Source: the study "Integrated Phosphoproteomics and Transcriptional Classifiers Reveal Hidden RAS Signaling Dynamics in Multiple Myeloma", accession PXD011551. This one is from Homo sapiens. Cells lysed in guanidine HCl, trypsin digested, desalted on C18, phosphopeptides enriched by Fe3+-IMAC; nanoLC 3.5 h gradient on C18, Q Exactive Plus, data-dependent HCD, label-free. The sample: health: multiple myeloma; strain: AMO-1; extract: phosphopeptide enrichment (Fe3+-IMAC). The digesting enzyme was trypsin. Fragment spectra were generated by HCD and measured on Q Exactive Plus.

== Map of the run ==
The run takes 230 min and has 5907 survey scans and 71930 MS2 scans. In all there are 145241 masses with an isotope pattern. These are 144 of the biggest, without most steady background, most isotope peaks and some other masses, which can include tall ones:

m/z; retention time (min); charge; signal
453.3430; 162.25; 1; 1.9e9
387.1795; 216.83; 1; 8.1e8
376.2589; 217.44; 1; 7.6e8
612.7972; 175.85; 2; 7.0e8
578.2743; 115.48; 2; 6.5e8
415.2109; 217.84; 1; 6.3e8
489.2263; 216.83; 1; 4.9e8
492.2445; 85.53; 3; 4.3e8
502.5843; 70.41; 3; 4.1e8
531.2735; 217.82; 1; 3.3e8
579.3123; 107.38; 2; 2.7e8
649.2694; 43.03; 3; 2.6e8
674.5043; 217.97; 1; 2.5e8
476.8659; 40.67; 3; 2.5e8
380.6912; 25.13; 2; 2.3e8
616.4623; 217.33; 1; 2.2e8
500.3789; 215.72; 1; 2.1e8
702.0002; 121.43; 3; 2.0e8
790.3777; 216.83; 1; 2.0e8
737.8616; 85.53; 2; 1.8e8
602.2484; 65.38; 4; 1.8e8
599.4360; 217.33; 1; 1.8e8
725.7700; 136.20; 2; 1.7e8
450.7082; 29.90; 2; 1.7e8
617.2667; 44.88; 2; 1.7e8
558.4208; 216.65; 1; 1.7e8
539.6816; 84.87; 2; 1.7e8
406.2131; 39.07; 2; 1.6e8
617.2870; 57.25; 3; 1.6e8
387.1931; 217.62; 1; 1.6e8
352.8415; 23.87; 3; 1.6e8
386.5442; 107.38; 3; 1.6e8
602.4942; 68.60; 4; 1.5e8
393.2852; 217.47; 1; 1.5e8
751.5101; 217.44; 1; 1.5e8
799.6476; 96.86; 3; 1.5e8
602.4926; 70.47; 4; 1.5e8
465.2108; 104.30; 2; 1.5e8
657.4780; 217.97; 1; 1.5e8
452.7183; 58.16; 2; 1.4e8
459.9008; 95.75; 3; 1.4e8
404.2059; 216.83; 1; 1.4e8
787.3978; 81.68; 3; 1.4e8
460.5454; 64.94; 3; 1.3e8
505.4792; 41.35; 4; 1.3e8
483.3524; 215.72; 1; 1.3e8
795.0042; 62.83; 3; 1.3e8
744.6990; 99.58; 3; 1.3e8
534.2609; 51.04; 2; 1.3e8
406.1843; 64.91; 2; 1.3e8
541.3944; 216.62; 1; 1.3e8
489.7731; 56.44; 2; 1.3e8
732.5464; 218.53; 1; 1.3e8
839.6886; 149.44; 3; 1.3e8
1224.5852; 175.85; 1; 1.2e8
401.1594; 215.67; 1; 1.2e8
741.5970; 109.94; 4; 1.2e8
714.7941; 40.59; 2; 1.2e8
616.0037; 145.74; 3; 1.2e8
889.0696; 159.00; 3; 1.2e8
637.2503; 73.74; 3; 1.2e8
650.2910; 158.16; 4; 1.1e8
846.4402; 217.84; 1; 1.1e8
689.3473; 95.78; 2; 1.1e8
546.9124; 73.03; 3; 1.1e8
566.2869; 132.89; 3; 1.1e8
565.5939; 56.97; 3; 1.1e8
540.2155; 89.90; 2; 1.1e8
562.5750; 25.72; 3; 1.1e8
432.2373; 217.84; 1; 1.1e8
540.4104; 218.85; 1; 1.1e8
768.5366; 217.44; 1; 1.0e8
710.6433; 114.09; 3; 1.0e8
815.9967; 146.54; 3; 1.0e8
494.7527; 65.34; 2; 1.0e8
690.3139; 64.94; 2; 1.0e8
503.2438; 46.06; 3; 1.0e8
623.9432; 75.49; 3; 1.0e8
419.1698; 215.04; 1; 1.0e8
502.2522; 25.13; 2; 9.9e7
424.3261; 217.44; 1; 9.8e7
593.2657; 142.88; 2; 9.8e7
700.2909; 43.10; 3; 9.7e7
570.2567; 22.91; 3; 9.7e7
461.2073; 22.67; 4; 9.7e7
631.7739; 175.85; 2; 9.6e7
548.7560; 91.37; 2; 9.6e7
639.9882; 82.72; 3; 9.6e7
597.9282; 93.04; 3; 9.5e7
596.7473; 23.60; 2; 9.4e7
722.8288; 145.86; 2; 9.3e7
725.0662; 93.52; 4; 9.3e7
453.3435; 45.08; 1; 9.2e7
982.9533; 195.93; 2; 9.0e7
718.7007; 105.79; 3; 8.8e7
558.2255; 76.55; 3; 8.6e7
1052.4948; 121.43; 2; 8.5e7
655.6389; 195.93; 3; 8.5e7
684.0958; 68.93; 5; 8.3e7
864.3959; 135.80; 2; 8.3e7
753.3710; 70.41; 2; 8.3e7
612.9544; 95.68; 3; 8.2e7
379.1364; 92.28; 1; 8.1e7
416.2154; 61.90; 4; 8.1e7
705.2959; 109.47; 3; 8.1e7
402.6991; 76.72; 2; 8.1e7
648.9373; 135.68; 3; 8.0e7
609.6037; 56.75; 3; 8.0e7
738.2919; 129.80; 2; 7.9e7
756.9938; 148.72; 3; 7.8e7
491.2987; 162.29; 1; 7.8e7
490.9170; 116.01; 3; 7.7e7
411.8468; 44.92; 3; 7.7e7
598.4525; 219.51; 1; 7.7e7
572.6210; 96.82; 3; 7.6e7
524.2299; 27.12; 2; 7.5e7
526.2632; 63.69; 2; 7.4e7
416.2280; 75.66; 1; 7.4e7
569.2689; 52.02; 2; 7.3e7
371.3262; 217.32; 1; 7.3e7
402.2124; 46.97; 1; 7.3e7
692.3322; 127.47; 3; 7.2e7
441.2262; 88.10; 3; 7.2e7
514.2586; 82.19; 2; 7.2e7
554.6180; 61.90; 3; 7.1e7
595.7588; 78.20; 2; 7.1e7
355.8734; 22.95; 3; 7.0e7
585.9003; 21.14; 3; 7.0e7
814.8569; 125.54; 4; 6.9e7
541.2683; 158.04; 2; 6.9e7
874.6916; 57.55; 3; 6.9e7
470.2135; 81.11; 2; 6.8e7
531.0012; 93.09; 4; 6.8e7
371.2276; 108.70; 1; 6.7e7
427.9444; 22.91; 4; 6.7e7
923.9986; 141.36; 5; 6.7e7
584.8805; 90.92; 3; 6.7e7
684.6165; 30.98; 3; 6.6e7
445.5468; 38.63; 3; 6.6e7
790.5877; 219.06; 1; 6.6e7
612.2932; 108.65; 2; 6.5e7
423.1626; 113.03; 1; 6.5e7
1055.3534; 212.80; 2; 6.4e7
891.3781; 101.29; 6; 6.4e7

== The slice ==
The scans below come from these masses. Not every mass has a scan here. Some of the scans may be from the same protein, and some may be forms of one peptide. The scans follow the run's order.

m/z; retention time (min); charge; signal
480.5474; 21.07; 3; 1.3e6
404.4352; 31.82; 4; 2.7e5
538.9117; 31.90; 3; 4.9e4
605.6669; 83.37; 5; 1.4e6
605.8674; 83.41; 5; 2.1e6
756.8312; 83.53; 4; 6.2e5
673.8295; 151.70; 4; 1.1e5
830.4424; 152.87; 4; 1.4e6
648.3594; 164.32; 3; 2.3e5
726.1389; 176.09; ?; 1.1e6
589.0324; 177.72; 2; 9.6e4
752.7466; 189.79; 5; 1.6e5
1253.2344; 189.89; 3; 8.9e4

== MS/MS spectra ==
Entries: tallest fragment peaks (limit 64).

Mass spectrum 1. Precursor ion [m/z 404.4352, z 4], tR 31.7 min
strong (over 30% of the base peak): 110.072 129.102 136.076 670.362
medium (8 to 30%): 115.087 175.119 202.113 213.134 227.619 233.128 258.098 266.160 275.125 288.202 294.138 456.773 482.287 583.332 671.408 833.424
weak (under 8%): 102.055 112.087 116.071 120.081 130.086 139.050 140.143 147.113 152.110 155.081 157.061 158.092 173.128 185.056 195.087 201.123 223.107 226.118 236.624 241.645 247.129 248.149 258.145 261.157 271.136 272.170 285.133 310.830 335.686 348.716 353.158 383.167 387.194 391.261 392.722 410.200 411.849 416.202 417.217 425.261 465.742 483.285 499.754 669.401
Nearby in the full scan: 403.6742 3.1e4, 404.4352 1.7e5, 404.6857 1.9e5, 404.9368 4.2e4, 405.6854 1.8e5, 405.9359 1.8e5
What it could be:
1) HHKS(+79.97)DPYSTGHLR [99%]
Protein: Bromodomain-containing protein 4 (BRD4, O60885)
Annotated peaks:
y1: 175.119
y2: 288.202
y3: 425.261
y3(2+): 213.134
y4: 482.287
y4(2+): 241.645
y5: 583.332
y6: 670.362
y6(2+): 335.686
y7: 833.424
y7(2+): 417.217
y8(2+): 465.742
y8(3+): 310.830
b2: 275.125
b3(2+): 202.113
y1-NH3: 158.092
y4-NH3(2+): 233.128
b4-H3PO4(2+): 236.624
b5-H3PO4(2+): 294.138
a2: 247.129
int GH: 195.087
int HK: 266.160
int STGH: 383.167
imm H: 110.072
imm R-NH3: 112.087
imm Y: 136.076

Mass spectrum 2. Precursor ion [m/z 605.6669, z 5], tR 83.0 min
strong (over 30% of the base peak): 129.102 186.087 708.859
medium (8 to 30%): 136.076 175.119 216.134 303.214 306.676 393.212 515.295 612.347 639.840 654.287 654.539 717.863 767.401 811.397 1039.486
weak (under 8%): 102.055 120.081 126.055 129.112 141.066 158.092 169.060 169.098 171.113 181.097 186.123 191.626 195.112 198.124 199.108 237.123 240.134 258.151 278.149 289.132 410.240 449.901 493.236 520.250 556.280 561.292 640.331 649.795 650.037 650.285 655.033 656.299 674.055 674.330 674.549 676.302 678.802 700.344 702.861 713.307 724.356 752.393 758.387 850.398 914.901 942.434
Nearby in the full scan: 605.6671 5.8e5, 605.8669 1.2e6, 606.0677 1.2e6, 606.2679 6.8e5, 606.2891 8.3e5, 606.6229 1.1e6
What it could be:
1) SKPPPTYES(+79.97)EEEDKC(+57.02)KPMSYEEKR [50%]
2) SKPPPT(+79.97)YESEEEDKC(+57.02)KPMSYEEKR [30%]
3) SKPPPTY(+79.97)ESEEEDKC(+57.02)KPMSYEEKR [20%]
Localization is not certain.
Protein: Bromodomain-containing protein 4 (BRD4, O60885)
Annotated peaks under the best match:
y1: 175.119
y2: 303.214
y4: 561.292
y5: 724.356
y6: 811.397
y7: 942.434
y8: 1039.486
y8(2+): 520.250
y13(2+): 850.398
y14(2+): 914.901
b2: 216.134
b4: 410.240
y1-NH3: 158.092
b2-H2O: 198.124
b2-NH3: 199.108
b4-NH3: 393.212
b12-H3PO4(2+): 678.802
int PPPTY: 556.280
imm E: 102.055
imm R: 129.112
imm Y: 136.076

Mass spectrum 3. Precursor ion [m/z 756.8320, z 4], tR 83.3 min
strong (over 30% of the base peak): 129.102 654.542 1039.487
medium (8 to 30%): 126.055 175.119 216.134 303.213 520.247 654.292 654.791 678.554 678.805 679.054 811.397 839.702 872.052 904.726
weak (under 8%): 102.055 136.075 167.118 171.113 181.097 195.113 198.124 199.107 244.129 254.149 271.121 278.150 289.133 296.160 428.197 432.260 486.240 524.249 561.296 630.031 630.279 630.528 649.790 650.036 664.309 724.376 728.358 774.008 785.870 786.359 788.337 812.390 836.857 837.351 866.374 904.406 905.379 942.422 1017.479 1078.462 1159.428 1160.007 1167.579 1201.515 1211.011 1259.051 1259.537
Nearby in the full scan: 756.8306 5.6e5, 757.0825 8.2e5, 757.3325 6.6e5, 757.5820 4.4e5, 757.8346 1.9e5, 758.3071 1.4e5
What it could be:
1) SKPPPTYES(+79.97)EEEDKC(+57.02)KPMSYEEKR [95%]
Protein: Bromodomain-containing protein 4 (BRD4, O60885)
Annotated peaks:
y1: 175.119
y2: 303.213
y3: 432.260
y4: 561.296
y6: 811.397
y8: 1039.487
y8(2+): 520.247
y9: 1167.579
y10(2+): 664.309
y11(2+): 728.358
y12(2+): 785.870
y12(3+): 524.249
b2: 216.134
b5(2+): 254.149
y17-H3PO4(2+): 1078.462
y18-H3PO4(2+): 1160.007
y20-H3PO4(2+): 1259.051
b2-H2O: 198.124
b2-NH3: 199.107
b3-NH3: 296.160
b12-H3PO4(2+): 678.805
imm E: 102.055
imm Y: 136.075

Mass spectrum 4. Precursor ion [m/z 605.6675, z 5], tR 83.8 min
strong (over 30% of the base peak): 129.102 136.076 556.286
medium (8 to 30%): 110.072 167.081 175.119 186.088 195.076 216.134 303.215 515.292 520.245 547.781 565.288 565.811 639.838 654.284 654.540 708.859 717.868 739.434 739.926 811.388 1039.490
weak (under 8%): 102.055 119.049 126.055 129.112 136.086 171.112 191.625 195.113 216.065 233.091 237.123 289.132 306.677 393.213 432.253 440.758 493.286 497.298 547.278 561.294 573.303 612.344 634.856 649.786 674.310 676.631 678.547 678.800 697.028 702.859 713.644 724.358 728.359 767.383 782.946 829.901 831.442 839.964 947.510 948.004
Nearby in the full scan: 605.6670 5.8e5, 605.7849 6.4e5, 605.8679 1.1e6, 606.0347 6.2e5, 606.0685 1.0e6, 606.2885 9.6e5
What it could be:
1) SKPPPTYES(+79.97)EEEDKC(+57.02)KPMSYEEKR [40%]
2) SKPPPTY(+79.97)ESEEEDKC(+57.02)KPMSYEEKR [30%]
3) SKPPPT(+79.97)YESEEEDKC(+57.02)KPMSYEEKR [20%]
Localization is not certain.
Protein: Bromodomain-containing protein 4 (BRD4, O60885)
Annotated peaks under the best match:
y1: 175.119
y2: 303.215
y3: 432.253
y4: 561.294
y5: 724.358
y6: 811.388
y8: 1039.490
y8(2+): 520.245
y11(2+): 728.359
b2: 216.134
b4-NH3: 393.213
b12-H3PO4(2+): 678.800
imm E: 102.055
imm R: 129.112
imm Y: 136.076

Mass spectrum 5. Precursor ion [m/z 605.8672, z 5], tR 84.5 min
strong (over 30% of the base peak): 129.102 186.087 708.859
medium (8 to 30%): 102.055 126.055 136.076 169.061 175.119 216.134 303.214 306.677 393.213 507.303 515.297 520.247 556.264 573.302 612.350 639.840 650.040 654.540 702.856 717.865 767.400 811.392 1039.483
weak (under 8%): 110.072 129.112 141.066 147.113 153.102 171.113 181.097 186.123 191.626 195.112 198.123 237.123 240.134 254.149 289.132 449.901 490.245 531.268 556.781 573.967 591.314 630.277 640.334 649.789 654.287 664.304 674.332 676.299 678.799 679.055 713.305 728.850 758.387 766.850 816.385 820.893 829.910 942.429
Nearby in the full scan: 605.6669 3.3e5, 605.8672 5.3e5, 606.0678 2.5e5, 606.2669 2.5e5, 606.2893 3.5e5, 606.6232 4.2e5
What it could be:
1) SKPPPTYES(+79.97)EEEDKC(+57.02)KPMSYEEKR with an M+1 precursor [50%]
2) SKPPPTY(+79.97)ESEEEDKC(+57.02)KPMSYEEKR with an M+1 precursor [20%]
3) SKPPPT(+79.97)YESEEEDKC(+57.02)KPMSYEEKR with an M+1 precursor [15%]
Localization is not certain.
Protein: Bromodomain-containing protein 4 (BRD4, O60885)
Annotated peaks under the best match:
y1: 175.119
y2: 303.214
y6: 811.392
y7: 942.429
y8: 1039.483
y8(2+): 520.247
y10(2+): 664.304
b2: 216.134
b5(2+): 254.149
b2-H2O: 198.123
b4-NH3: 393.213
b6-NH3: 591.314
b12-H3PO4(2+): 678.799
imm E: 102.055
imm R: 129.112
imm Y: 136.076

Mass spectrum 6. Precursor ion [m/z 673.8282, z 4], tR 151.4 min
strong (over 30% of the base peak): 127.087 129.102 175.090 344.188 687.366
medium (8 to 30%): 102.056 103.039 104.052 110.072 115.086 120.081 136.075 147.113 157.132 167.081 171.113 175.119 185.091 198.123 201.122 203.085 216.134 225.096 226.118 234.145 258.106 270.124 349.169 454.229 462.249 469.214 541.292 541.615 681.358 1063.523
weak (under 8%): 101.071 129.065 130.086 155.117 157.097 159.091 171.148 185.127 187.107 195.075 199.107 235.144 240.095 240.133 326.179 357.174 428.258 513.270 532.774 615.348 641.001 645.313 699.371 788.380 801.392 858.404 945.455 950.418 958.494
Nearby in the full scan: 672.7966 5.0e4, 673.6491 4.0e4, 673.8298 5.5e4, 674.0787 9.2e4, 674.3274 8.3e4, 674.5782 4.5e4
What it could be:
1) S(+79.97)KQEVMVRPPTVMSPSGNPQLDSK [55%]
2) SKQEVMVRPPTVMS(+79.97)PSGNPQLDSK [25%]
Localization is not certain.
Protein: B-cell CLL/lymphoma 9 protein (BCL9, O00512)
Annotated peaks under the best match:
y1: 147.113
y2: 234.145
y3: 349.169
y3(2+): 175.090
y4: 462.249
y6: 687.366
y6(2+): 344.188
y9: 945.455
y1-H2O: 129.102
y1-NH3: 130.086
y2-H2O: 216.134
b2-H3PO4: 198.123
b3-H3PO4: 326.179
int QEV: 357.174
int PQLD: 454.229
imm Q: 101.071
imm E: 102.056
imm M: 104.052

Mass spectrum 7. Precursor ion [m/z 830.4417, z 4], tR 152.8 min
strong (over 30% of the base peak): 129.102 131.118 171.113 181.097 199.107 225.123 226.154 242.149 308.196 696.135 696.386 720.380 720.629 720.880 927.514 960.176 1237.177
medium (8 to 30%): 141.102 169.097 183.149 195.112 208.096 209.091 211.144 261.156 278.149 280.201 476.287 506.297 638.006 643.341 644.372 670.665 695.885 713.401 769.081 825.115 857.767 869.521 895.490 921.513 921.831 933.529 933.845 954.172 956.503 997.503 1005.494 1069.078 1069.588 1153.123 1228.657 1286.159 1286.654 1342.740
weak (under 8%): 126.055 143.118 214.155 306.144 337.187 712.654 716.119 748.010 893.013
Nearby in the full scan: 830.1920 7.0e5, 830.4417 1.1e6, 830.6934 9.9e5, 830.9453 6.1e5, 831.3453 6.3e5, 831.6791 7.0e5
What it could be:
1) LQPTPPIPAPAPKPAAPPRPLDRES(+79.97)PGVENK with an M+1 precursor [90%]
Protein: B-cell CLL/lymphoma 9 protein (BCL9, O00512)
Annotated peaks:
y2: 261.156
y6: 643.341
y18(2+): 1005.494
y18(3+): 670.665
y24(2+): 1286.159
y24(3+): 857.767
y27(3+): 960.176
b2: 242.149
y1-H2O: 129.102
y9-H3PO4: 997.503
y18-H3PO4(2+): 956.503
y20-H3PO4(2+): 1069.078
y22-H3PO4(2+): 1153.123
y24-H3PO4(2+): 1237.177
b2-NH3: 225.123
a2: 214.155
int PPI: 308.196
int PAPA: 337.187
int PPIPA: 476.287
int PTPPI: 506.297
y20-H3PO4(2+) isotope: 1069.588
y24(2+) isotope: 1286.654

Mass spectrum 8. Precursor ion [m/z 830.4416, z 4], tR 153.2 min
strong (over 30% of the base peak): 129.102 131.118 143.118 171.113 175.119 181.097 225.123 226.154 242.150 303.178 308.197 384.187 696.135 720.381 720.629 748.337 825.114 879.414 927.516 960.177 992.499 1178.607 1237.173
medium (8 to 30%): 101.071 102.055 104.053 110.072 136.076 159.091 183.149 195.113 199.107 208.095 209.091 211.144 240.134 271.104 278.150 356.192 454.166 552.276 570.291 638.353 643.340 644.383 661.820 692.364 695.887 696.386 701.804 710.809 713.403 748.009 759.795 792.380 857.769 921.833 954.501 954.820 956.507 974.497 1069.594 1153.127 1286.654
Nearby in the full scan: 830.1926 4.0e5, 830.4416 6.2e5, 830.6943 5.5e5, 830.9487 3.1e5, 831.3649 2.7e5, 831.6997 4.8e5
What it could be:
1) LQPTPPIPAPAPKPAAPPRPLDRES(+79.97)PGVENK with an M+1 precursor [60%]
Protein: B-cell CLL/lymphoma 9 protein (BCL9, O00512), if the peptide is right
Annotated peaks:
y6: 643.340
y24(3+): 857.769
y27(3+): 960.177
b2: 242.150
y1-H2O: 129.102
y18-H3PO4(2+): 956.507
y22-H3PO4(2+): 1153.127
y24-H3PO4(2+): 1237.173
b2-NH3: 225.123
imm Q: 101.071
imm E: 102.055

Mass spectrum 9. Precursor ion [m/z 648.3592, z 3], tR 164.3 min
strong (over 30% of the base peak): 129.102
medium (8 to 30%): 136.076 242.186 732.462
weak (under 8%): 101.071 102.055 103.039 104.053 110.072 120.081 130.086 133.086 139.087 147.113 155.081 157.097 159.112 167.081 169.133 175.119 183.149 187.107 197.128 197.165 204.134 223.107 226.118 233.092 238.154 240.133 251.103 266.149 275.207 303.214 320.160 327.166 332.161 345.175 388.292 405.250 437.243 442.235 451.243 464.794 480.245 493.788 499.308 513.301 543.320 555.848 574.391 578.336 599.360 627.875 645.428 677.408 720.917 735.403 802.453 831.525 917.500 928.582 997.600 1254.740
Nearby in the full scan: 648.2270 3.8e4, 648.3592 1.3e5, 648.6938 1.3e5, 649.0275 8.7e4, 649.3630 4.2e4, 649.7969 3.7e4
What it could be:
1) IKYSVGSLS(+79.97)PVSASVLKK [99%]
Protein: Protein DBF4 homolog A (DBF4, Q9UBU7)
Annotated peaks:
y1: 147.113
y2: 275.207
y3: 388.292
y5: 574.391
y6: 645.428
y7: 732.462
y8: 831.525
y9: 928.582
y9(2+): 464.794
b2: 242.186
b3: 405.250
b7: 735.403
y1-H2O: 129.102
y1-NH3: 130.086
y10-H3PO4: 997.600
y10-H3PO4(2+): 499.308
y11-H3PO4(2+): 555.848
y12-H3PO4(2+): 599.360
y13-H3PO4: 1254.740
y13-H3PO4(2+): 627.875
y14-H3PO4(2+): 677.408
y15-H3PO4(2+): 720.917
y16-H3PO4(2+): 802.453
b9-H3PO4: 917.500
int VSAS: 345.175
imm Y: 136.076

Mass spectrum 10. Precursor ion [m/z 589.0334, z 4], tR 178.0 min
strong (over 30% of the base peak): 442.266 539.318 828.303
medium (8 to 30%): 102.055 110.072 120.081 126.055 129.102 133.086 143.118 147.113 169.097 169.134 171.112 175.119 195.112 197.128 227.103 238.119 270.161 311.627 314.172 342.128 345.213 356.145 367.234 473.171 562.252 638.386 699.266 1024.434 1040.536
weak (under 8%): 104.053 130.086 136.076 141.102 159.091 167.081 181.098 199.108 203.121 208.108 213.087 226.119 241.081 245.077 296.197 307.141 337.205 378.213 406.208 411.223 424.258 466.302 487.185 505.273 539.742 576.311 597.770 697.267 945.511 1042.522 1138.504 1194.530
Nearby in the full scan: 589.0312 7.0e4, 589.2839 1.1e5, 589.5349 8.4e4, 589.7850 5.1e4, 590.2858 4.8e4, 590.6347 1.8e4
What it could be:
1) MPDEPEEPVVAVSS(+79.97)PAVPPPTK [60%]
2) MPDEPEEPVVAVS(+79.97)SPAVPPPTK [30%]
Localization is not certain.
Protein: Bromodomain-containing protein 4 (BRD4, O60885)
Annotated peaks under the best match:
y1: 147.113
y3: 345.213
y4: 442.266
y5: 539.318
y5(2+): 270.161
y6: 638.386
b4: 473.171
b6: 699.266
b7: 828.303
b9: 1024.434
b11: 1194.530
y1-H2O: 129.102
y1-NH3: 130.086
y4-H2O: 424.258
int PA-CO: 141.102
int VA-CO: 143.118
int PA: 169.097
int PV-CO: 169.134
int VA: 171.112
int PT-H2O: 181.098
int PP: 195.112
int PV: 197.128
int PT: 199.108
int PD: 213.087
int EP: 227.103
int DE: 245.077
int PVV: 296.197
int PDE: 342.128
int EPE: 356.145
int PVVA: 367.234
int PVVAV: 466.302
int PDEPEE: 697.267
imm E: 102.055
imm M: 104.053

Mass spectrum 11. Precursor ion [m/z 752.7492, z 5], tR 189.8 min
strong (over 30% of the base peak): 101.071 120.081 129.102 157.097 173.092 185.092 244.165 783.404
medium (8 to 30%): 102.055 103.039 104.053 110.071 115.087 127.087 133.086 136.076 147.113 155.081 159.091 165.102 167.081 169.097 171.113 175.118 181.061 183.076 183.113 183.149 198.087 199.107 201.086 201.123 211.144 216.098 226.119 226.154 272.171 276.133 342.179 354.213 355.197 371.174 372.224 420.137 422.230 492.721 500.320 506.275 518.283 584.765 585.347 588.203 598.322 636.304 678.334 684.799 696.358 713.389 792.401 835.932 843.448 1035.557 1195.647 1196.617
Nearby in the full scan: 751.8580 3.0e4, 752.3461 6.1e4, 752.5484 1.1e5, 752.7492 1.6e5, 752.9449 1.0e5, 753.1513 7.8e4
What it could be:
1) EAPS(+79.97)PLMIHSPQMSQFQSLTHQS(+79.97)PPQQNVQPK with an M+2 precursor [25%]
2) EAPSPLMIHS(+79.97)PQMSQFQSLTHQS(+79.97)PPQQNVQPK with an M+2 precursor [25%]
3) EAPS(+79.97)PLMIHSPQMSQFQS(+79.97)LTHQSPPQQNVQPK with an M+2 precursor [10%]
4) EAPSPLMIHS(+79.97)PQMSQFQS(+79.97)LTHQSPPQQNVQPK with an M+2 precursor [10%]
Localization is not certain.
Protein: Bromodomain-containing protein 4 (BRD4, O60885), if the peptide is right
Annotated peaks under the best match:
y1: 147.113
y2: 244.165
y3: 372.224
y6: 713.389
y9: 1035.557
y9(2+): 518.283
b2: 201.086
b12(2+): 684.799
y1-H2O: 129.102
y2-H2O: 226.154
y3-H2O: 354.213
y3-NH3: 355.197
y15-H3PO4(2+): 835.932
b2-H2O: 183.076
a1: 102.055
a2: 173.092
int QNV: 342.179
imm Q: 101.071
imm M: 104.053
imm H: 110.071
imm F: 120.081

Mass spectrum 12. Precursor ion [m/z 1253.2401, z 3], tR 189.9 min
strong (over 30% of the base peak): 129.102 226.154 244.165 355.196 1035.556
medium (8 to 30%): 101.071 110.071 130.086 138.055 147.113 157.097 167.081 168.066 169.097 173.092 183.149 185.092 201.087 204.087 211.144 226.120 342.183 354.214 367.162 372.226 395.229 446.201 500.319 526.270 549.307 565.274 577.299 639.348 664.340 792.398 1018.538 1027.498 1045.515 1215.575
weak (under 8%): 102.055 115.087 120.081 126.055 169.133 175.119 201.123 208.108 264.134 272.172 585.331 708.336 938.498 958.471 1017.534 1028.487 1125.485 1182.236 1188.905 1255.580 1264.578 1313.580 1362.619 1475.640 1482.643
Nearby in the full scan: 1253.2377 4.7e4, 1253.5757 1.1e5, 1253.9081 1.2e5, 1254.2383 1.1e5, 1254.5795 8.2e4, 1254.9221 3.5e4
What it could be:
1) EAPS(+79.97)PLMIHSPQMSQFQSLTHQS(+79.97)PPQQNVQPK [35%]
2) EAPSPLMIHS(+79.97)PQMSQFQSLTHQS(+79.97)PPQQNVQPK [25%]
3) EAPSPLMIHSPQMSQFQS(+79.97)LTHQS(+79.97)PPQQNVQPK [5%]
Localization is not certain.
Protein: Bromodomain-containing protein 4 (BRD4, O60885), if the peptide is right
Annotated peaks under the best match:
y1: 147.113
y2: 244.165
y3: 372.226
y5: 585.331
y8: 938.498
y9: 1035.556
b2: 201.087
y1-H2O: 129.102
y1-NH3: 130.086
y2-H2O: 226.154
y3-H2O: 354.214
y3-NH3: 355.196
y9-NH3: 1018.538
y11-NH3: 1313.580
b4-H3PO4: 367.162
b6-H3PO4: 577.299
b7-H3PO4: 708.336
b9-H3PO4: 958.471
b10-H3PO4: 1045.515
b10-H2O: 1125.485
a1: 102.055
a2: 173.092
int SP-CO: 157.097
int SP-H2O: 167.081
int AP: 169.097
int PL-CO: 183.149
int SP: 185.092
int SL: 201.123
int PL: 211.144
int PQ: 226.120
int PLM: 342.183
int PPQQN: 565.274
int PPQQNV: 664.340
imm Q: 101.071
imm H: 110.071
imm F: 120.081

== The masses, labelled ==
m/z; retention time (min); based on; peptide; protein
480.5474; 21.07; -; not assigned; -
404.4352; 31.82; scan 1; HHKS(+79.97)DPYSTGHLR; BRD4
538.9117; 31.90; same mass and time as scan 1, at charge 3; HHKS(+79.97)DPYSTGHLR; BRD4
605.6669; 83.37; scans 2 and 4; SKPPPTYES(+79.97)EEEDKC(+57.02)KPMSYEEKR (site uncertain); BRD4
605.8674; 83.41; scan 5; SKPPPTYES(+79.97)EEEDKC(+57.02)KPMSYEEKR with an M+1 precursor (site uncertain); BRD4
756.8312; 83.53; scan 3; SKPPPTYES(+79.97)EEEDKC(+57.02)KPMSYEEKR; BRD4
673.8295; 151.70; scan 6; S(+79.97)KQEVMVRPPTVMSPSGNPQLDSK (site uncertain); BCL9
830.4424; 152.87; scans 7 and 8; LQPTPPIPAPAPKPAAPPRPLDRES(+79.97)PGVENK with an M+1 precursor; BCL9
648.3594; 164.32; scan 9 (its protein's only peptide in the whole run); IKYSVGSLS(+79.97)PVSASVLKK; DBF4 (rests on one peptide)
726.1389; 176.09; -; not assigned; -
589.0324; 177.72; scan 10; MPDEPEEPVVAVSS(+79.97)PAVPPPTK (site uncertain); BRD4
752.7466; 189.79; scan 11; EAPS(+79.97)PLMIHSPQMSQFQSLTHQS(+79.97)PPQQNVQPK with an M+2 precursor (only a guess); BRD4, if the peptide is right
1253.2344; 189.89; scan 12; EAPS(+79.97)PLMIHSPQMSQFQSLTHQS(+79.97)PPQQNVQPK (only a guess); BRD4, if the peptide is right

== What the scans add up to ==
- Scans 1, 2, 3, 4, 5 and 10: 3 peptides of Bromodomain-containing protein 4 (BRD4, O60885). These scans cover residues 457-478, 593-616 and 1048-1060 of its 1362 residues. Scans 11 and 12 may belong here too.
- Scans 6 and 7: 2 peptides of B-cell CLL/lymphoma 9 protein (BCL9, O00512). These scans cover residues 22-45 and 254-284 of its 1426 residues. Scan 8 may belong here too.